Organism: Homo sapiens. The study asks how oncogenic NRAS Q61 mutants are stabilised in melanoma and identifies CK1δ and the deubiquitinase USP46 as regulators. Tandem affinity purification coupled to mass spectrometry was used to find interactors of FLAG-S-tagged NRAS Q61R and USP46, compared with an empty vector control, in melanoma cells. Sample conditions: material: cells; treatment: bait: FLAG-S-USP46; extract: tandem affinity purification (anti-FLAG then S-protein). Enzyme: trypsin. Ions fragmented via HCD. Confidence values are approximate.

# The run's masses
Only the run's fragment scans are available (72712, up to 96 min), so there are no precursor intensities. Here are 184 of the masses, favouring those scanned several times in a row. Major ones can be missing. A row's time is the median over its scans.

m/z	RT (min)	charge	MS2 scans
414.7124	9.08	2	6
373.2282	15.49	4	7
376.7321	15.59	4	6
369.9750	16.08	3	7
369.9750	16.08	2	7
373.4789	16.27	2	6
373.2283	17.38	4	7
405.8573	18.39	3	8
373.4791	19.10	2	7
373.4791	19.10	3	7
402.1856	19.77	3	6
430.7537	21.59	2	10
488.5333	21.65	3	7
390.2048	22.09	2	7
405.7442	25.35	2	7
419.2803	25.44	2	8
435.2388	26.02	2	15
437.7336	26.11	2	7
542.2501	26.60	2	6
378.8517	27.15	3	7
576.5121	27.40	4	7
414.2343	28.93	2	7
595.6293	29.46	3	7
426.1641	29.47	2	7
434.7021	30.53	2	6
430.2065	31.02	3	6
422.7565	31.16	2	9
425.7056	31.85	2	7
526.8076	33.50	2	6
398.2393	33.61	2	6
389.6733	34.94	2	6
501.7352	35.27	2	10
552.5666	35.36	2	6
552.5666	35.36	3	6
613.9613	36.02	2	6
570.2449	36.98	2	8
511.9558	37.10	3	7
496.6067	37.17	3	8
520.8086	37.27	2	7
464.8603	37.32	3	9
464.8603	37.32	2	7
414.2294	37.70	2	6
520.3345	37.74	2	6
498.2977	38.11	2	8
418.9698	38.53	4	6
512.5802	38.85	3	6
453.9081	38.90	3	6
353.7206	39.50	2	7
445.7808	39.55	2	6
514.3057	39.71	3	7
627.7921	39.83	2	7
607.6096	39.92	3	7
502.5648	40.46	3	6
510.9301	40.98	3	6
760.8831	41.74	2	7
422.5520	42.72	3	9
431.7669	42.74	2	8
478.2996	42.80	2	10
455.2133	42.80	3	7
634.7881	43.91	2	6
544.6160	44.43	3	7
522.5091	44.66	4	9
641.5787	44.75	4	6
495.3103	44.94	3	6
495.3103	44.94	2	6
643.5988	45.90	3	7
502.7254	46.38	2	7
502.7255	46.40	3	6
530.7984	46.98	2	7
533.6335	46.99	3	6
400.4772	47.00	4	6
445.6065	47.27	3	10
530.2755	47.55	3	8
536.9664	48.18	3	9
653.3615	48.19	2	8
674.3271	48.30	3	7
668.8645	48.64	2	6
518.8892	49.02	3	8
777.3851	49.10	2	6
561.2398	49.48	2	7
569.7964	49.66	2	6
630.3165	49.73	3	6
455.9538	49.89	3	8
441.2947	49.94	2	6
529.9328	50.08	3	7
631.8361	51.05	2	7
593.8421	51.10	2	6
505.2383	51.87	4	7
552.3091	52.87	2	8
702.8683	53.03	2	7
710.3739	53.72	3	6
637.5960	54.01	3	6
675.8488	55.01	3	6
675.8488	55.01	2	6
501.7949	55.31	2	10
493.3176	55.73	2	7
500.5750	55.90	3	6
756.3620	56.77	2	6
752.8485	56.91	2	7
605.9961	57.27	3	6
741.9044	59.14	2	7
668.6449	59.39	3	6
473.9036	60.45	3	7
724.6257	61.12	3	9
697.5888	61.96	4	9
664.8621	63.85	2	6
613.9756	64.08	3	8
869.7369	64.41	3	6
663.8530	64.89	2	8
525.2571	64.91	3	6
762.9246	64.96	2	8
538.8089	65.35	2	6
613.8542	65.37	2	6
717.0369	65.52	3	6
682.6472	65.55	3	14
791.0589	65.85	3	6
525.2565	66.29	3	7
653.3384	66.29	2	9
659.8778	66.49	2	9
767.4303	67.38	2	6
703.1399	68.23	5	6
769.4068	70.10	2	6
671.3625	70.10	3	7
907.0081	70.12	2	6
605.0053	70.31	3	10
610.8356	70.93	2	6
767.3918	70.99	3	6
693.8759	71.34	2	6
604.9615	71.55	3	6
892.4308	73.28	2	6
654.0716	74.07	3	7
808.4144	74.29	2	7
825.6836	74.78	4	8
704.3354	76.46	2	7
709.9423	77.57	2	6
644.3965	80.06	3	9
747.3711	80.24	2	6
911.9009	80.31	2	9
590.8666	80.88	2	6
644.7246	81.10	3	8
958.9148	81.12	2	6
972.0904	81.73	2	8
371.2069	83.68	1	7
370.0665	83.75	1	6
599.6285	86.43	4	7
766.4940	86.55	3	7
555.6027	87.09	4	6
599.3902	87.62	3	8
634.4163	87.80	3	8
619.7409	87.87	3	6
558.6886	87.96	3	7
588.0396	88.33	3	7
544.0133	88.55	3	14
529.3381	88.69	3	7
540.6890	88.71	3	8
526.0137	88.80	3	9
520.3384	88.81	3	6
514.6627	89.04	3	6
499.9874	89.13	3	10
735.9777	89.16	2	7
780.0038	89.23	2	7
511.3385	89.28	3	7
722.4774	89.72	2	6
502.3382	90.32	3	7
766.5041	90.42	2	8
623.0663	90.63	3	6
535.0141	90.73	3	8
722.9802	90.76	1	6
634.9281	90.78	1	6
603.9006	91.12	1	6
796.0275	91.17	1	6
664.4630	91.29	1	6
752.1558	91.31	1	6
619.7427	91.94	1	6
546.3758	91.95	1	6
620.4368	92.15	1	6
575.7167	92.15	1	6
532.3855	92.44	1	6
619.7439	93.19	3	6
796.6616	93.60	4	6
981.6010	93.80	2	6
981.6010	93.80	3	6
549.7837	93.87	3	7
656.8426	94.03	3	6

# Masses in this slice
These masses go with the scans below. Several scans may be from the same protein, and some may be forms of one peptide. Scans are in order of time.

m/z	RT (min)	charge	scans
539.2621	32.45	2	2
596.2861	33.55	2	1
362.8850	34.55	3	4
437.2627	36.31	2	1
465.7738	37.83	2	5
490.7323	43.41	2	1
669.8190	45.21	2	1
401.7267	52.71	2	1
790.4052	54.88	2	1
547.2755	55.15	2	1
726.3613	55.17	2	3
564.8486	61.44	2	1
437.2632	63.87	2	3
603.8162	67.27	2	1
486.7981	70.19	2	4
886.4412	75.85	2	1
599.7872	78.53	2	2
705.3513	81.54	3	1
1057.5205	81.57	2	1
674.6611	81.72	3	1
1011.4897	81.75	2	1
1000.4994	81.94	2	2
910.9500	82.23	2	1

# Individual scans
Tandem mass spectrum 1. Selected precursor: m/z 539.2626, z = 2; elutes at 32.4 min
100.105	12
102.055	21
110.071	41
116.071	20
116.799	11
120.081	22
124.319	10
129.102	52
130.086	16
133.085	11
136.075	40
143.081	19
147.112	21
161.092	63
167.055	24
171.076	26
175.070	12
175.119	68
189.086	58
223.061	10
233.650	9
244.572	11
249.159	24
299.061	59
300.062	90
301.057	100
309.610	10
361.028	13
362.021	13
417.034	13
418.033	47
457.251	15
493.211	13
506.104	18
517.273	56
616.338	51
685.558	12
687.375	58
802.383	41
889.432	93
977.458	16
Matched peaks:
ion	m/z
y1	175.119
y4	517.273
y5	616.338
y6	687.375
y8	889.432
b2	189.086
b2-H2O	171.076
a2	161.092
Putative peptide: TSSDAVNLDR
Certainty: confident
Close rivals: none close

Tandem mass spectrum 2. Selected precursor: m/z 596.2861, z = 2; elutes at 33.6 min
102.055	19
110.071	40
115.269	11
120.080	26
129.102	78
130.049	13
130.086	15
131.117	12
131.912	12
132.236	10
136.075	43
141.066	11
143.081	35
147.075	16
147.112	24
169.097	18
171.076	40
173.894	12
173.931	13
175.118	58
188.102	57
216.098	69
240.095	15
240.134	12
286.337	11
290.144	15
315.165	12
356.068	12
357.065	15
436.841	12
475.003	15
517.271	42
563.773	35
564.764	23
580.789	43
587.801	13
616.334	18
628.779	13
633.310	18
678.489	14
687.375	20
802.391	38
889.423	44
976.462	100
Against scan 1, this peptide measures about 114.05 Da heavier. Shared peaks include scan 1's y1, y4, y5, y6 and y8.
Matched peaks:
ion	m/z
y1	175.118
y2	290.144
y4	517.271
y5	616.334
y6	687.375
y7	802.391
y8	889.423
y9	976.462
b2	216.098
a2	188.102
Putative peptide: NTSSDAVNLDR
Certainty: confident
Close rivals: none close

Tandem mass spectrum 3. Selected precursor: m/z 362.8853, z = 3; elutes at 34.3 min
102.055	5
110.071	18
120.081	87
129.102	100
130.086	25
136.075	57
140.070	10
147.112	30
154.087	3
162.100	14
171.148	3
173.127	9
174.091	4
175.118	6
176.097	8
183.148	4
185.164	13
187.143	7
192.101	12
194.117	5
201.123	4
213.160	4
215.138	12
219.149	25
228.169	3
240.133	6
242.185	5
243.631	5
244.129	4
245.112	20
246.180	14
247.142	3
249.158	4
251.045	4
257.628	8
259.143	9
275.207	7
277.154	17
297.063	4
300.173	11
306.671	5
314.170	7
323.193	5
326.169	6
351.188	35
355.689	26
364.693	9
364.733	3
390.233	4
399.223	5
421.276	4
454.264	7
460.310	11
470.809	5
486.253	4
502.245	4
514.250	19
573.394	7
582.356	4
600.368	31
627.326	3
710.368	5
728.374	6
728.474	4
Matched peaks:
ion	m/z
y1	147.112
y2	246.180
y4	460.310
y5	573.394
b3	351.188
b3^2	176.097
b4	514.250
b4^2	257.628
b5	627.326
b5^2	314.170
b6	728.374
b6^2	364.693
y1-H2O	129.102
y1-NH3	130.086
y2-H2O	228.169
b6-H2O	710.368
b6-H2O^2	355.689
a3	323.193
a4	486.253
imm H	110.071
imm Y	136.075
Putative peptide: RGHYITIVK
Certainty: confident
Close rivals: none close

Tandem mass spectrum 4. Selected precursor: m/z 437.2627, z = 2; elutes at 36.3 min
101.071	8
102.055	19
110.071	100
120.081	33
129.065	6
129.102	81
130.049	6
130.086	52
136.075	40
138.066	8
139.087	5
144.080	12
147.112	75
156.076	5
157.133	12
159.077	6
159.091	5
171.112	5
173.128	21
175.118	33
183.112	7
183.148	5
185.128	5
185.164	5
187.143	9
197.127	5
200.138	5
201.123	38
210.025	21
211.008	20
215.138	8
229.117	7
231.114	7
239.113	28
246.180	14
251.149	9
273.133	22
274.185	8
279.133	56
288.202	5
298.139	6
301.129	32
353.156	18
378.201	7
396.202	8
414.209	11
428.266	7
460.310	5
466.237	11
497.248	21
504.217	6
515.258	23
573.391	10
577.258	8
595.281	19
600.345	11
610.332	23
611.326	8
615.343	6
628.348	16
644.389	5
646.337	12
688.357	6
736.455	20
Against scan 3, this peptide measures about 213.12 Da lighter. The peaks in common include scan 3's y1, y2, y4 and y5. Moved by the same mass: that scan's b4 to 301.129 (b2 here), b5 to 414.209 (b3 here), b6 to 515.258 (b4 here).
Matched peaks:
ion	m/z
y1	147.112
y2	246.180
y4	460.310
y5	573.391
y6	736.455
b2	301.129
b3	414.209
b4	515.258
b5	628.348
y1-H2O	129.102
y1-NH3	130.086
b3-H2O	396.202
b4-H2O	497.248
b5-H2O	610.332
a2	273.133
a5	600.345
internal IT-CO	187.143
internal IT-H2O	197.127
internal IT	215.138
internal YIT	378.201
imm H	110.071
imm Y	136.075
Putative peptide: HYITIVK
Certainty: confident
Close rivals: none close

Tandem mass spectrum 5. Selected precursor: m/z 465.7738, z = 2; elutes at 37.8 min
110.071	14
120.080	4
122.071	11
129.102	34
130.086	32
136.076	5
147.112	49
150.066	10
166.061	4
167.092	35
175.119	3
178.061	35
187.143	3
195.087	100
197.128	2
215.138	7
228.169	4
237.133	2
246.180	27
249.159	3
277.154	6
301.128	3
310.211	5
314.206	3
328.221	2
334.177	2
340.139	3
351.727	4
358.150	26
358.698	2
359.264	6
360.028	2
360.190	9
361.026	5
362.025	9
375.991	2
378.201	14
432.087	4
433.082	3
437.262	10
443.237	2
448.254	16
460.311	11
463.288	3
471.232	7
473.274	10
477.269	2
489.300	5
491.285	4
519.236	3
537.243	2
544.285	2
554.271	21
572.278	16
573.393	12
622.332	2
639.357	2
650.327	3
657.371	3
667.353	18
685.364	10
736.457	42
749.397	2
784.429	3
Against scan 4, this peptide measures about 57.02 Da heavier. Recurring here: that scan's y1, y2, y4, y5 and y6. Shifted by that mass: that scan's b2 to 358.150 (b3 here), b3 to 471.232 (b4 here), b4 to 572.278 (b5 here), b5 to 685.364 (b6 here).
Matched peaks:
ion	m/z
y1	147.112
y2	246.180
y3	359.264
y4	460.311
y5	573.393
y6	736.457
y7^2	437.262
b2	195.087
b3	358.150
b4	471.232
b5	572.278
b6	685.364
b7	784.429
y1-H2O	129.102
y1-NH3	130.086
y2-H2O	228.169
b3-H2O	340.139
b5-H2O	554.271
b6-H2O	667.353
b6-H2O^2	334.177
a2	167.092
a4	443.237
a5	544.285
a6	657.371
internal IT-CO	187.143
internal IT-H2O	197.128
internal IT	215.138
internal YI-CO	249.159
internal YI	277.154
internal HY	301.128
internal ITI-H2O	310.211
internal TIV	314.206
internal ITI	328.221
internal YIT-H2O	360.190
internal YIT	378.201
internal YITI	491.285
imm H	110.071
imm Y	136.076
Putative peptide: GHYITIVK
Certainty: confident
Close rivals: none close

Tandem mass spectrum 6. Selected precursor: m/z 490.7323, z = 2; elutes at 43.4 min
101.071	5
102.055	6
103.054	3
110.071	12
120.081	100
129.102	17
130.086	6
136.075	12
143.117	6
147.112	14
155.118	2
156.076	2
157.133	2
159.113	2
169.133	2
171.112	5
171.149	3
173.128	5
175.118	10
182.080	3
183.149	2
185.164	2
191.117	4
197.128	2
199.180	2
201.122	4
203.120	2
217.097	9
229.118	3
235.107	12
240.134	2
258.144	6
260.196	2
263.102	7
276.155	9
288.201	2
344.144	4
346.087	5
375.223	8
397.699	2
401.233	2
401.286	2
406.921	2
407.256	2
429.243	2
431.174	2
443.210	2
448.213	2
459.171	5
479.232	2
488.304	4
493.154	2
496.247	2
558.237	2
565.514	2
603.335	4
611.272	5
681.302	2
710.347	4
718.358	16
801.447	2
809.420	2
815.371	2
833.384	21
Matched peaks:
ion	m/z
y1	147.112
y2	276.155
y3	375.223
y4	488.304
y5	603.335
y6	718.358
y7	833.384
b2	263.102
b4	493.154
y1-H2O	129.102
y1-NH3	130.086
y2-H2O	258.144
y7-H2O	815.371
a2	235.107
internal DI-CO	201.122
internal DI	229.118
internal DDI	344.144
internal DDD	346.087
internal DDIV	443.210
internal DDDI	459.171
imm E	102.055
imm F	120.081
Putative peptide: FDDDIVEK
Certainty: confident
Close rivals: none close

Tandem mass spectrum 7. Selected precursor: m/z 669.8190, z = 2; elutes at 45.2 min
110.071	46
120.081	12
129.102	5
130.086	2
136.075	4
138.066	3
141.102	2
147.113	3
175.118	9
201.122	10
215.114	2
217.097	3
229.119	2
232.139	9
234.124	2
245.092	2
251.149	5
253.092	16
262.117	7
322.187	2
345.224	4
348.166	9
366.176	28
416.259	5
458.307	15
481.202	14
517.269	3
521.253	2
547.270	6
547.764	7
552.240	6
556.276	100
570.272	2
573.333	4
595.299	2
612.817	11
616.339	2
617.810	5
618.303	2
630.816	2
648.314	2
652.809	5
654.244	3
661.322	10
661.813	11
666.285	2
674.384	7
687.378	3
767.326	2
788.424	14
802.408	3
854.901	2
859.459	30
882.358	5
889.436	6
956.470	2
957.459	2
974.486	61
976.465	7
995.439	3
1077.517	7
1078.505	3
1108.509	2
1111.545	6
Against scan 2, the neutral mass is about 147.07 Da heavier. Recurring here: that scan's y1, y4, y5, y6, y7, y8 and y9.
Matched peaks:
ion	m/z
y1	175.118
y4	517.269
y5	616.339
y6	687.378
y7	802.408
y8	889.436
y9	976.465
y10	1077.517
b2	262.117
b2-NH3	245.092
a2	234.124
imm F	120.081
Putative peptide: FNTSSDAVNLDR
Certainty: probable
Close rivals: none close

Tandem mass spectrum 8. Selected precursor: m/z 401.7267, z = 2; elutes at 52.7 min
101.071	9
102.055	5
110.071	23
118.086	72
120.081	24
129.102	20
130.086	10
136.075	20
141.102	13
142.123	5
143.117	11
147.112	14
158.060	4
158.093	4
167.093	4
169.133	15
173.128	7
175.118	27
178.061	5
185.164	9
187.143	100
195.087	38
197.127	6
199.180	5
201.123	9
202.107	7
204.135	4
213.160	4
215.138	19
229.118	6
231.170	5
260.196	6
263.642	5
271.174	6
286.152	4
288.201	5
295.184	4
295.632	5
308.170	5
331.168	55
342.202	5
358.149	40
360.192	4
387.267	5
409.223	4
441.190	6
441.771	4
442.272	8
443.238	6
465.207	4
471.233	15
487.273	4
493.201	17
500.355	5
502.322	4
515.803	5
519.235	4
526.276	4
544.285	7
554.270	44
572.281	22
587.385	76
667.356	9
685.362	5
Relative to scan 5, the neutral mass is about 128.09 Da lighter. The peaks in common include scan 5's b2, b3, b4, b5 and b6. Moved by the same mass: scan 5's y2 to 118.086 (y1 here), y3 to 231.170 (y2 here).
Matched peaks:
ion	m/z
y1	118.086
y2	231.170
b2	195.087
b3	358.149
b4	471.233
b5	572.281
b6	685.362
y2-H2O	213.160
b5-H2O	554.270
b6-H2O	667.356
a2	167.093
a4	443.238
a5	544.285
imm H	110.071
imm Y	136.075
Putative peptide: GHYITIV
Certainty: probable
Close rivals: none close

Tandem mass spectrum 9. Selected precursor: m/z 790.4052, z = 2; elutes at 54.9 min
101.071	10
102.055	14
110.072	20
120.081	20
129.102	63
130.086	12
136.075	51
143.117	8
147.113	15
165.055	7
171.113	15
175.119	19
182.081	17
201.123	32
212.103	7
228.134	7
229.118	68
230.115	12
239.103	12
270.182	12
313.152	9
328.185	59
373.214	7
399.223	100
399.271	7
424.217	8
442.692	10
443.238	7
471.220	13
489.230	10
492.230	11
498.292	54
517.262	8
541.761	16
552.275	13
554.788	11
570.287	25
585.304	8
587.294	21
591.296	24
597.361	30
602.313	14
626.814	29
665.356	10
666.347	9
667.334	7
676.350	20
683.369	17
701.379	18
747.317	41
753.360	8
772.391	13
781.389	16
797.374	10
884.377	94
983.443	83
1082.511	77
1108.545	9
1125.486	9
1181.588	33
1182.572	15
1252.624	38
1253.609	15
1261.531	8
Matched peaks:
ion	m/z
y1	175.119
y4	443.238
y6	587.294
y7	747.317
y8	884.377
y8^2	442.692
y9	983.443
y9^2	492.230
y10	1082.511
y10^2	541.761
y11	1181.588
y11^2	591.296
y12	1252.624
y12^2	626.814
y13^2	676.350
b2	229.118
b3	328.185
b4	399.223
b5	498.292
b6	597.361
y13-H2O^2	667.334
a2	201.123
precursor-H2O^2	781.389
internal VA-CO	143.117
internal VA	171.113
internal PN	212.103
internal VAV	270.182
imm H	110.072
Putative peptide: DLVAVVVHC[Carbamidomethyl]GSGPNR
Certainty: confident
Close rivals: none close

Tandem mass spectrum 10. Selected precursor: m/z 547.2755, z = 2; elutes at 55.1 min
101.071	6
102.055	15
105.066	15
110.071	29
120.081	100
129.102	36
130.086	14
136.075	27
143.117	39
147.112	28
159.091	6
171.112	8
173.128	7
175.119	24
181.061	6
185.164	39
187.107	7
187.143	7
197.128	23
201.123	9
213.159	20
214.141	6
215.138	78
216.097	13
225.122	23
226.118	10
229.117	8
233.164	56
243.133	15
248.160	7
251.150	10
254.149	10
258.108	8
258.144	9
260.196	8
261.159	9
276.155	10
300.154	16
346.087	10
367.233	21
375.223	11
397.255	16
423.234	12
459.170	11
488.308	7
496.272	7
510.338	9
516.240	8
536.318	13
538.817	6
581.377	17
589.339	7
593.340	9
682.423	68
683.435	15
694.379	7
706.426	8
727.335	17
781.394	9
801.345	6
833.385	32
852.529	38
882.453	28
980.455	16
Compared with scan 6, the neutral mass is about 113.09 Da heavier. Recurring here: that scan's y1, y2, y3, y4 and y7.
Matched peaks:
ion	m/z
y1	147.112
y2	276.155
y3	375.223
y4	488.308
y7	833.385
y8	980.455
b2	261.159
y1-H2O	129.102
y1-NH3	130.086
y2-H2O	258.144
a2	233.164
internal DDD	346.087
internal DDDI	459.170
imm E	102.055
imm F	120.081
Putative peptide: LFDDDIVEK
Certainty: probable
Close rivals: none close

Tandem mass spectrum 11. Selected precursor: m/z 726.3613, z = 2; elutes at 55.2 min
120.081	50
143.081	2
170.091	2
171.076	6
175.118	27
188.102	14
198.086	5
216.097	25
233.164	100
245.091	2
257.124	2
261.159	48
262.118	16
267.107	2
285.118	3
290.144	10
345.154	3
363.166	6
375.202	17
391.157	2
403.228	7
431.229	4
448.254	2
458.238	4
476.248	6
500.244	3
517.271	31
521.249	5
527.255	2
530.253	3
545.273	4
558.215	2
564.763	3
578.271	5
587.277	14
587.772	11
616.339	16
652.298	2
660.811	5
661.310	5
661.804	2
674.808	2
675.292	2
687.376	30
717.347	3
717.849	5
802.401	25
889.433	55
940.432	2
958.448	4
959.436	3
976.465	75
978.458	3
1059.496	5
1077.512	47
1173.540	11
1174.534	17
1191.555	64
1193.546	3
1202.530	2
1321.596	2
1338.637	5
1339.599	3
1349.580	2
Compared with scan 7, this peptide measures about 113.08 Da heavier. Shared peaks include scan 7's y1, y4, y5, y6, y7, y8, y9 and y10. Shifted by that mass: that scan's b2 to 375.202 (b3 here).
Matched peaks:
ion	m/z
y1	175.118
y2	290.144
y3	403.228
y4	517.271
y5	616.339
y6	687.376
y7	802.401
y8	889.433
y9	976.465
y10	1077.512
y11	1191.555
b2	261.159
b3	375.202
b4	476.248
y4-NH3	500.244
y9-H2O	958.448
y9-NH3	959.436
y10-H2O	1059.496
y10-H2O^2	530.253
y11-H2O	1173.540
y11-NH3	1174.534
y11-H2O^2	587.277
y11-NH3^2	587.772
y12-NH3	1321.596
y12-H2O^2	660.811
b4-H2O	458.238
b5-H2O	545.273
a2	233.164
a4	448.254
precursor-H2O^2	717.347
precursor-NH3^2	717.849
internal NT-CO	188.102
internal NT-H2O	198.086
internal NT	216.097
internal FN	262.118
internal FNT-H2O	345.154
internal FNT	363.166
imm F	120.081
y12-H2O^2 iso1	661.310
Putative peptide: LFNTSSDAVNLDR
Certainty: confident
Close rivals: none close

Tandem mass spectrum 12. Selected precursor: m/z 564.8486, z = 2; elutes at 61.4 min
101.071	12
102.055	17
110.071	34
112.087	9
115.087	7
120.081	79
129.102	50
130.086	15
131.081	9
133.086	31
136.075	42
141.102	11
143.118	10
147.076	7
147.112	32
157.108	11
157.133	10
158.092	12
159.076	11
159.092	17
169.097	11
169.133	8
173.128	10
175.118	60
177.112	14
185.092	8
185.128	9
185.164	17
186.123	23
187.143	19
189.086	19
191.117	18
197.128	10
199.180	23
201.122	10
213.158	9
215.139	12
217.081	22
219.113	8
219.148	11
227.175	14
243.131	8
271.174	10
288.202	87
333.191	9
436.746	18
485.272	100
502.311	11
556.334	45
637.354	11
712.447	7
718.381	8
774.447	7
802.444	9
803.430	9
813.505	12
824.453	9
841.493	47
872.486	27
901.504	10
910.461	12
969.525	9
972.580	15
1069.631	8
Matched peaks:
ion	m/z
y1	175.118
y2	288.202
y6	774.447
y8	972.580
b4	502.311
b6	712.447
b7	841.493
y1-H2O	157.108
y1-NH3	158.092
y2-NH3	271.174
b7-NH3	824.453
precursor-NH3^2	556.334
imm E	102.055
imm R-NH3	112.087
imm F	120.081
Putative peptide: RVVFPLELR
Certainty: confident
Close rivals: none close

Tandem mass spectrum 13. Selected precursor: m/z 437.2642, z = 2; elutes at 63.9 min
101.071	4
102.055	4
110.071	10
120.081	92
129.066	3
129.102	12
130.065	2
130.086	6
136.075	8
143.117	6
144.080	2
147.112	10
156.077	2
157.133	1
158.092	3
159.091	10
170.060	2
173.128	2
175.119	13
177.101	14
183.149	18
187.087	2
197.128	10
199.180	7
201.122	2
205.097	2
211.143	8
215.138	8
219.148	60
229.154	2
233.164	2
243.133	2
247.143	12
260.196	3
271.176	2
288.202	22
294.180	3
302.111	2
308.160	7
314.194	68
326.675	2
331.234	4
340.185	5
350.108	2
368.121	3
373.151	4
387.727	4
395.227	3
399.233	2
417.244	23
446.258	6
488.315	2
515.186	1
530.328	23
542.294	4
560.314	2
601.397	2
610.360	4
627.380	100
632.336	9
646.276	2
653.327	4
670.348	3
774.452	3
Compared with scan 12, this peptide measures about 255.17 Da lighter. Recurring here: that scan's y1, y2 and y6. Shifted by that mass: scan 12's b4 to 247.143 (b2 here).
Matched peaks:
ion	m/z
y1	175.119
y2	288.202
y3	417.244
y4	530.328
y5	627.380
y5^2	314.194
y6	774.452
y6^2	387.727
b2	247.143
y1-NH3	158.092
y2-NH3	271.176
y3-H2O	399.233
y5-NH3	610.360
a2	219.148
internal PL-CO	183.149
internal PL	211.143
internal LE-CO	215.138
internal LE	243.133
internal PLE	340.185
imm E	102.055
imm F	120.081
Putative peptide: VFPLELR
Certainty: confident
Close rivals: none close

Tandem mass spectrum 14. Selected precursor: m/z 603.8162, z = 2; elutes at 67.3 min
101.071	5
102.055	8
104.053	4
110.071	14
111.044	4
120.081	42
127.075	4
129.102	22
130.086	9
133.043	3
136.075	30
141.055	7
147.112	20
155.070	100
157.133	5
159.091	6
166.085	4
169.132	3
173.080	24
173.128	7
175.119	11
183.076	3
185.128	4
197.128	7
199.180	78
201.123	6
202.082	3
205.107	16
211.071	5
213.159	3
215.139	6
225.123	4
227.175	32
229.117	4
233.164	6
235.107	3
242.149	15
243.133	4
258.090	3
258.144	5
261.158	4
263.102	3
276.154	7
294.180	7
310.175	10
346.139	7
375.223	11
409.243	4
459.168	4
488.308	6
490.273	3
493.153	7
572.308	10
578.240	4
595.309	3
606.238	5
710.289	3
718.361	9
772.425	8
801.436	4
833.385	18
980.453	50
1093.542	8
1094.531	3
Against scan 10, the neutral mass is about 113.08 Da heavier. Recurring here: scan 10's y1, y2, y3, y4, y7 and y8.
Matched peaks:
ion	m/z
y1	147.112
y2	276.154
y3	375.223
y4	488.308
y6	718.361
y7	833.385
y8	980.453
y9	1093.542
b2	227.175
y1-H2O	129.102
y1-NH3	130.086
y2-H2O	258.144
a2	199.180
internal DI-CO	201.123
internal IV	213.159
internal DI	229.117
internal LF-CO	233.164
internal FD-CO	235.107
internal LF	261.158
internal FD	263.102
internal DDDI	459.168
internal FDDD	493.153
imm E	102.055
imm F	120.081
Putative peptide: LLFDDDIVEK
Certainty: confident
Close rivals: none close

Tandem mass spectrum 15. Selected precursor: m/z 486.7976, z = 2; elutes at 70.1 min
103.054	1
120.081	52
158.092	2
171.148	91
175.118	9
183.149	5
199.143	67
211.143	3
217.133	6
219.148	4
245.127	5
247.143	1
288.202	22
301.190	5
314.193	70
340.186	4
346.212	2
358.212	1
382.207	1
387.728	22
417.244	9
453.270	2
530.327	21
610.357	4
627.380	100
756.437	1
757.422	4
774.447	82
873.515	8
Compared with scan 13, this peptide measures about 99.07 Da heavier. The peaks in common include that scan's y1, y2, y3, y4, y5, y5^2, y6 and y6^2. Moved by the same mass: scan 13's b2 to 346.212 (b3 here).
Matched peaks:
ion	m/z
y1	175.118
y2	288.202
y3	417.244
y4	530.327
y5	627.380
y5^2	314.193
y6	774.447
y6^2	387.728
y7	873.515
b2	199.143
b3	346.212
y1-NH3	158.092
y5-NH3	610.357
y6-H2O	756.437
y6-NH3	757.422
a2	171.148
internal PL-CO	183.149
internal PL	211.143
internal FP-CO	217.133
internal VF-CO	219.148
internal FP	245.127
internal VF	247.143
internal PLE	340.186
internal FPL	358.212
internal PLEL	453.270
imm F	120.081
Putative peptide: VVFPLELR
Certainty: confident
Close rivals: none close

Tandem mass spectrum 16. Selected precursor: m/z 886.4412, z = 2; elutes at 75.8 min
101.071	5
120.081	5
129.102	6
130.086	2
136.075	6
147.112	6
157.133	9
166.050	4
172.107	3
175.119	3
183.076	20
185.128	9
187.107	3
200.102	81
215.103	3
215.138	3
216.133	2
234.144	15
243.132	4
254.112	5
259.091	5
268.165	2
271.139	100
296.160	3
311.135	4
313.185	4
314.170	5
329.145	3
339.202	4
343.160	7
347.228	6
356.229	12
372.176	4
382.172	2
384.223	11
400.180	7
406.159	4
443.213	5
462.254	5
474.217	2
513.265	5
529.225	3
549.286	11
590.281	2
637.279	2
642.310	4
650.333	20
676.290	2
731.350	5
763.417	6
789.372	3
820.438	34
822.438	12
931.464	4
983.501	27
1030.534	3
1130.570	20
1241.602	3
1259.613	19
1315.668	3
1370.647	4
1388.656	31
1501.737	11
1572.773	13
Matched peaks:
ion	m/z
y1	147.112
y2	234.144
y3	347.228
y4	462.254
y5	549.286
y6	650.333
y7	763.417
y8	820.438
y9	983.501
y10	1130.570
y11	1259.613
y12	1388.656
y13	1501.737
y14	1572.773
b2	200.102
b3	271.139
b4	384.223
b5	513.265
b6	642.310
b7	789.372
y1-H2O	129.102
y1-NH3	130.086
y2-H2O	216.133
y11-H2O	1241.602
y12-H2O	1370.647
b2-NH3	183.076
b3-NH3	254.112
a2	172.107
a4	356.229
internal AI-CO	157.133
internal AI	185.128
internal LT	215.138
internal IE	243.132
internal EE	259.091
internal AIE-H2O	296.160
internal QAI	313.185
internal AIE	314.170
internal IEE	372.176
internal EEF	406.159
internal AIEE	443.213
imm Q	101.071
imm F	120.081
imm Y	136.075
Putative peptide: AQAIEEFYGLTSDISK
Certainty: confident
Close rivals: none close

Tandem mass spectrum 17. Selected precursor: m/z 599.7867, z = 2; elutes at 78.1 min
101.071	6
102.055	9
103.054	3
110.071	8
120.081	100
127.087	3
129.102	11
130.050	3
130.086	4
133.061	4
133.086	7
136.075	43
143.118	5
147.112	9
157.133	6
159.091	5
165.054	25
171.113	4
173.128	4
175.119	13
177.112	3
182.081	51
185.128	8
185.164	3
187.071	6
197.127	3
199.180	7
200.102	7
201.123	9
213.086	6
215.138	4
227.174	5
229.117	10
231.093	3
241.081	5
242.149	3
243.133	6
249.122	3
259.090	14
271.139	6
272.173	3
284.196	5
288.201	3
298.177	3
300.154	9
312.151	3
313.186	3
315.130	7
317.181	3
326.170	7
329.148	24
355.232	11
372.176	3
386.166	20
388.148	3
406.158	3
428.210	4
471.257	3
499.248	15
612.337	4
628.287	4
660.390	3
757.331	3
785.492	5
Matched peaks:
ion	m/z
y1	182.081
y2	329.148
b2	229.117
b3	300.154
b4	428.210
b5	499.248
b6	612.337
a2	201.123
a5	471.257
internal AI-CO	157.133
internal AI	185.128
internal DA	187.071
internal AQ	200.102
internal IE-CO	215.138
internal EE-H2O	241.081
internal IE	243.133
internal EE	259.090
internal AQA	271.139
internal QAI	313.186
internal DAQ	315.130
internal IEE	372.176
internal DAQA	386.166
internal EEF-H2O	388.148
internal EEF	406.158
imm Q	101.071
imm E	102.055
imm F	120.081
imm Y	136.075
Putative peptide: IDAQAIEEFY
Certainty: confident
Close rivals: none close

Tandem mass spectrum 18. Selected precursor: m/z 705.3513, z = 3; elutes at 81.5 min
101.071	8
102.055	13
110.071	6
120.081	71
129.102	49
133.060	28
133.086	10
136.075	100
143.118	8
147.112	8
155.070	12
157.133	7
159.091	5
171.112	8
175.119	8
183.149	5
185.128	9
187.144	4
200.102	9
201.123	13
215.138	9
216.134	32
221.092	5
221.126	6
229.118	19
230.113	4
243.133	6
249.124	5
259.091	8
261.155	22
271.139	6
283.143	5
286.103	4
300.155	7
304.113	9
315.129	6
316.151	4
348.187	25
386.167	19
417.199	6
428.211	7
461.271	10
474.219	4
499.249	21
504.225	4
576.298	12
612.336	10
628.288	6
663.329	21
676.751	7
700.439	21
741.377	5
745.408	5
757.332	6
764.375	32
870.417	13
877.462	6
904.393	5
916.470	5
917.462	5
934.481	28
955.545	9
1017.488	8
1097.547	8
Relative to scan 17, the neutral mass is about 915.47 Da heavier. Recurring here: that scan's b2, b3, b4, b5 and b6. Shifted by that mass: that scan's y1 to 1097.547 (y10 here).
Matched peaks:
ion	m/z
y1	133.060
y2	261.155
y3	348.187
y4	461.271
y5	576.298
y6	663.329
y7	764.375
y8	877.462
y9	934.481
y10	1097.547
b2	229.118
b3	300.155
b4	428.211
b5	499.249
b6	612.336
b7	741.377
b8	870.417
b9	1017.488
y9-H2O	916.470
y9-NH3	917.462
a2	201.123
internal GL-CO	143.118
internal AI-CO	157.133
internal GL	171.112
internal AI	185.128
internal LT-CO	187.144
internal AQ	200.102
internal LT	215.138
internal SK	216.134
internal YG	221.092
internal IE	243.133
internal EE	259.091
internal AQA	271.139
internal TSD-H2O	286.103
internal TSD	304.113
internal DAQ	315.129
internal SDI	316.151
internal DAQA	386.167
internal LTSD	417.199
imm Q	101.071
imm E	102.055
imm F	120.081
imm Y	136.075
Putative peptide: IDAQAIEEFYGLTSDISKN
Certainty: confident
Close rivals: none close

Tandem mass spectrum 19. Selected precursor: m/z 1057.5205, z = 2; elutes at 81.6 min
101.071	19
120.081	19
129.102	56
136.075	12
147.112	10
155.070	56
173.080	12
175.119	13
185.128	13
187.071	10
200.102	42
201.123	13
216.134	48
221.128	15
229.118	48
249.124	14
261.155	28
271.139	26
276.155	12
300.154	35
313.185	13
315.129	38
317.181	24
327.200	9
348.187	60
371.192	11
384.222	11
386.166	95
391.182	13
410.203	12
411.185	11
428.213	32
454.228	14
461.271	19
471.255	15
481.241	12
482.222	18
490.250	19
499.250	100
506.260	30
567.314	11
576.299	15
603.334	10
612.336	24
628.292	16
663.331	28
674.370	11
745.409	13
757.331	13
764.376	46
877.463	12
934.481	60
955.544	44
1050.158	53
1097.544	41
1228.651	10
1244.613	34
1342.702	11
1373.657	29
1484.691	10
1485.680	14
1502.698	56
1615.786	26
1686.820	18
Same neutral mass as scan 18, at another charge and at about the same time. Recurring here: scan 18's y3, y4, y5, y6, y7, y8, y9 and y10.
Matched peaks:
ion	m/z
y2	261.155
y3	348.187
y4	461.271
y5	576.299
y6	663.331
y7	764.376
y8	877.463
y9	934.481
y10	1097.544
y11	1244.613
y12	1373.657
y13	1502.698
y14	1615.786
y15	1686.820
b2	229.118
b3	300.154
b4	428.213
b5	499.250
b6	612.336
y13-H2O	1484.691
y13-NH3	1485.680
b4-H2O	410.203
b4-NH3	411.185
b5-H2O	481.241
b5-NH3	482.222
a2	201.123
a5	471.255
internal AI	185.128
internal DA	187.071
internal AQ	200.102
internal SK	216.134
internal AQA	271.139
internal QAI	313.185
internal DAQ	315.129
internal AQAI	384.222
internal DAQA	386.166
imm Q	101.071
imm F	120.081
imm Y	136.075
Putative peptide: IDAQAIEEFYGLTSDISKN
Certainty: confident
Close rivals: none close

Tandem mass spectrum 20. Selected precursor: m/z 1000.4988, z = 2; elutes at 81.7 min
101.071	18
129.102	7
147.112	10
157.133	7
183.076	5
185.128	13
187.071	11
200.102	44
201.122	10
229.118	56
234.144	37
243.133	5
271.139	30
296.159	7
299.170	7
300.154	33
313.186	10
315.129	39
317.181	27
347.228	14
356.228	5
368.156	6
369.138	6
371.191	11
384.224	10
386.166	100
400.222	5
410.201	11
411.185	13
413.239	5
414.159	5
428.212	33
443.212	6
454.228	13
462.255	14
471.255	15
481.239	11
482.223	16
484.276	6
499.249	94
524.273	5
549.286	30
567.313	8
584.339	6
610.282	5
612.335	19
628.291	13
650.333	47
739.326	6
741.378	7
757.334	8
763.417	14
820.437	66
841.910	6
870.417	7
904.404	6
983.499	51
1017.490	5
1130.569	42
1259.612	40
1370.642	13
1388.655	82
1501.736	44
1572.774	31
Against scan 19, the neutral mass is about 114.04 Da lighter. Shared peaks include that scan's b2, b3, b4, b5 and b6. Shifted by that mass: that scan's y2 to 147.112 (y1 here), y3 to 234.144 (y2 here), y4 to 347.228 (y3 here), y5 to 462.255 (y4 here), y6 to 549.286 (y5 here).
Matched peaks:
ion	m/z
y1	147.112
y2	234.144
y3	347.228
y4	462.255
y5	549.286
y6	650.333
y7	763.417
y8	820.437
y9	983.499
y10	1130.569
y11	1259.612
y12	1388.655
y13	1501.736
y14	1572.774
b2	229.118
b3	300.154
b4	428.212
b5	499.249
b6	612.335
b7	741.378
b8	870.417
b9	1017.490
y1-H2O	129.102
y12-H2O	1370.642
y15-H2O^2	841.910
b4-H2O	410.201
b4-NH3	411.185
b5-H2O	481.239
b5-NH3	482.223
a2	201.122
a5	471.255
a6	584.339
internal AI-CO	157.133
internal AI	185.128
internal DA	187.071
internal AQ	200.102
internal IE	243.133
internal AQA	271.139
internal QAI	313.186
internal DAQ	315.129
internal FYG	368.156
internal AQAI	384.224
internal DAQA	386.166
internal AIEE	443.212
imm Q	101.071
Putative peptide: IDAQAIEEFYGLTSDISK
Certainty: confident
Close rivals: none close

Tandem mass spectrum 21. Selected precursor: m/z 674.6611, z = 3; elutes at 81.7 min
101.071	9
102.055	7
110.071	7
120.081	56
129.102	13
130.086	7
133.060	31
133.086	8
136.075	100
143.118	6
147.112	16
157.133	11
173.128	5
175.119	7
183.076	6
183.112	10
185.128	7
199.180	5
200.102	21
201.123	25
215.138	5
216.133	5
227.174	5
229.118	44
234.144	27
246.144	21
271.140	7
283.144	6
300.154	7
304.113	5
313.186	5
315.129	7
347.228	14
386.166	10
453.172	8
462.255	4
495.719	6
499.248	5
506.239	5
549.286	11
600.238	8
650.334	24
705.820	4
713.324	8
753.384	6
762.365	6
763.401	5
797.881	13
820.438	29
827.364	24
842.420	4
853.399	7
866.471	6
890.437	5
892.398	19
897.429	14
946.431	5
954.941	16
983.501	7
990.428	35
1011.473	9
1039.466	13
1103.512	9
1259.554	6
Relative to scan 20, the neutral mass is about 21.98 Da heavier. Shared peaks include that scan's y1, y2, y3, y4, y5, y6, y8 and y9. Shifted by that mass: that scan's b8 to 892.398, b9 to 1039.466.
Matched peaks:
ion	m/z
y1	147.112
y2	234.144
y3	347.228
y4	462.255
y5	549.286
y6	650.334
y8	820.438
y9	983.501
y12^2	705.820
y13^2	762.365
y14^2	797.881
y16^2	897.429
y17^2	954.941
b2	229.118
b3	300.154
b5	499.248
b8	892.398
b9	1039.466
b11	1259.554
y1-H2O	129.102
y1-NH3	130.086
y2-H2O	216.133
y15-NH3^2	853.399
y17-NH3^2	946.431
a2	201.123
a9	1011.473
internal AI-CO	157.133
internal AI	185.128
internal AQ	200.102
internal LT	215.138
internal AQA	271.140
internal TSD	304.113
internal QAI	313.186
internal DAQ	315.129
internal DAQA	386.166
imm Q	101.071
imm E	102.055
imm F	120.081
imm Y	136.075
Putative peptide: IDAQAIEEFYGLTSDISK + a sodium ion in place of a proton (+21.982 Da) (site open)
Certainty: probable
Close rivals: none close

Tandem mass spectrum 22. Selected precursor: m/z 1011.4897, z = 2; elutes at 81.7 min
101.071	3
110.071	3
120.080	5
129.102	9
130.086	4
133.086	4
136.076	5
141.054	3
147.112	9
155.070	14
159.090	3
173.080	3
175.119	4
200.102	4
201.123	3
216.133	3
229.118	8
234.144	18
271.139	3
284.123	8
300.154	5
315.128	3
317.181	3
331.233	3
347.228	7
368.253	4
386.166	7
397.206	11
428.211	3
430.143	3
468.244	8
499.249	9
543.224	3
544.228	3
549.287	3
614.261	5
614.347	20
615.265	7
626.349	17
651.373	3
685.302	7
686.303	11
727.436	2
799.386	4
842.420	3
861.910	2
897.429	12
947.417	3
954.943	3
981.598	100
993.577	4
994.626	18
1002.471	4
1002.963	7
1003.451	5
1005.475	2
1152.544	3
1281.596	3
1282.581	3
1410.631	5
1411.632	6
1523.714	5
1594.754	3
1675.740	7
The same neutral mass as scan 21, in a different charge state and at about the same time. A modification may sit on another residue here, which would move the fragments between the two sites. Shared peaks include that scan's b2, b3, b5, y1, y2, y3, y16^2 and y17^2.
Matched peaks:
ion	m/z
y1	147.112
y2	234.144
y3	347.228
y8	842.420
y9	1005.475
y10	1152.544
y11	1281.596
y12	1410.631
y13	1523.714
y14	1594.754
y15^2	861.910
y16^2	897.429
y17^2	954.943
b2	229.118
b3	300.154
b4	428.211
b5	499.249
b15	1675.740
y1-H2O	129.102
y1-NH3	130.086
y2-H2O	216.133
a2	201.123
precursor-H2O^2	1002.471
precursor-NH3^2	1002.963
internal AQA	271.139
internal DAQ	315.128
internal DAQA	386.166
imm Q	101.071
imm F	120.080
imm Y	136.076
y12 iso1	1411.632
Putative peptide: IDAQAIEEFYGLTSDISK and a sodium ion in place of a proton (+21.982 Da), position not fixed by the fragments
Certainty: probable
Close rivals: none close

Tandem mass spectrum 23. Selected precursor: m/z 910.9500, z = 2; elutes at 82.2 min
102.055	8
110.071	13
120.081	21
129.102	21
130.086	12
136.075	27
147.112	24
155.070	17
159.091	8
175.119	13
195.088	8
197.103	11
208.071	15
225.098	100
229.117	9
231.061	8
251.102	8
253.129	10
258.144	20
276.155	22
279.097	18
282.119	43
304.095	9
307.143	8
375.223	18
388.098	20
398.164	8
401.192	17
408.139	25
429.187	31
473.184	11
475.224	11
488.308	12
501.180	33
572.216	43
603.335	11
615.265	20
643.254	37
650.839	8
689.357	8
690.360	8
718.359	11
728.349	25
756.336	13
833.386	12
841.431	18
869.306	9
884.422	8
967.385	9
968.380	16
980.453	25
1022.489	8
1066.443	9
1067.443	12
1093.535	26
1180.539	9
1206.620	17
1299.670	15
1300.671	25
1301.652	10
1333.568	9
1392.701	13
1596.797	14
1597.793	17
Compared with scan 14, the neutral mass is about 614.27 Da heavier. Shared peaks include that scan's y1, y2, y3, y4, y6, y7, y8 and y9. Shifted by that mass: that scan's b2 to 841.431 (b7 here).
Matched peaks:
ion	m/z
y1	147.112
y2	276.155
y3	375.223
y4	488.308
y5	603.335
y6	718.359
y7	833.386
y8	980.453
y9	1093.535
y10	1206.620
y11	1392.701
y13	1596.797
b2	225.098
b3	282.119
b4	429.187
b5	615.265
b6	728.349
b7	841.431
y1-H2O	129.102
y1-NH3	130.086
y2-H2O	258.144
a2	197.103
a4	401.192
internal HG	195.088
internal DI	229.117
internal DD	231.061
imm E	102.055
imm H	110.071
imm F	120.081
imm W	159.091
y13 iso1	1597.793
Putative peptide: SHGFWLLFDDDIVEK
Certainty: confident
Close rivals: none close

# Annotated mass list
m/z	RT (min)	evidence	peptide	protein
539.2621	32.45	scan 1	TSSDAVNLDR	USP46
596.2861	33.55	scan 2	NTSSDAVNLDR	USP46
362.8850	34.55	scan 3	RGHYITIVK	USP46
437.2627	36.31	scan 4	HYITIVK	USP46
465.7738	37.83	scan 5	GHYITIVK	USP46
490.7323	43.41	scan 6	FDDDIVEK	USP46 (or a close relative)
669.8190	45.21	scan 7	FNTSSDAVNLDR	USP46
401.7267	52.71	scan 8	GHYITIV	USP46
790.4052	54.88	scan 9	DLVAVVVHC[Carbamidomethyl]GSGPNR	USP46 (or a close relative)
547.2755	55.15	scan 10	LFDDDIVEK	USP46 (or a close relative)
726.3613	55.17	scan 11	LFNTSSDAVNLDR	USP46
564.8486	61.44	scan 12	RVVFPLELR	USP46 (or a close relative)
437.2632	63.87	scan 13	VFPLELR	USP46 (or a close relative)
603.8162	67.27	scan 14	LLFDDDIVEK	USP46 (or a close relative)
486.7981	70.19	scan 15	VVFPLELR	USP46 (or a close relative)
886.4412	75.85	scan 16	AQAIEEFYGLTSDISK	USP46 (or a close relative)
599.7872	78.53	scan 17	IDAQAIEEFY	USP46 (or a close relative)
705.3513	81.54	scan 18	IDAQAIEEFYGLTSDISKN	USP46 (or a close relative)
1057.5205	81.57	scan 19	IDAQAIEEFYGLTSDISKN	USP46 (or a close relative)
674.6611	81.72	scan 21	IDAQAIEEFYGLTSDISK with a sodium ion in place of a proton (+21.982 Da); the site is not settled	USP46 (or a close relative)
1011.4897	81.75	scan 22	IDAQAIEEFYGLTSDISK with a sodium ion in place of a proton (+21.982 Da) (unlocalised)	USP46 (or a close relative)
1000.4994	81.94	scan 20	IDAQAIEEFYGLTSDISK	USP46 (or a close relative)
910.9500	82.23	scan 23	SHGFWLLFDDDIVEK	USP46

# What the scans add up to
- Scans 1, 2, 3, 4, 5, 6, 7, 8, 9, 10, 11, 12, 13, 14, 15, 16, 17, 18, 19, 20, 21, 22 and 23: 20 peptides of Ubiquitin carboxyl-terminal hydrolase 46 (USP46, P62068). These scans cover residues 273-294 and 297-353 of its 366 residues. 11 of the peptides could also come from a close relative.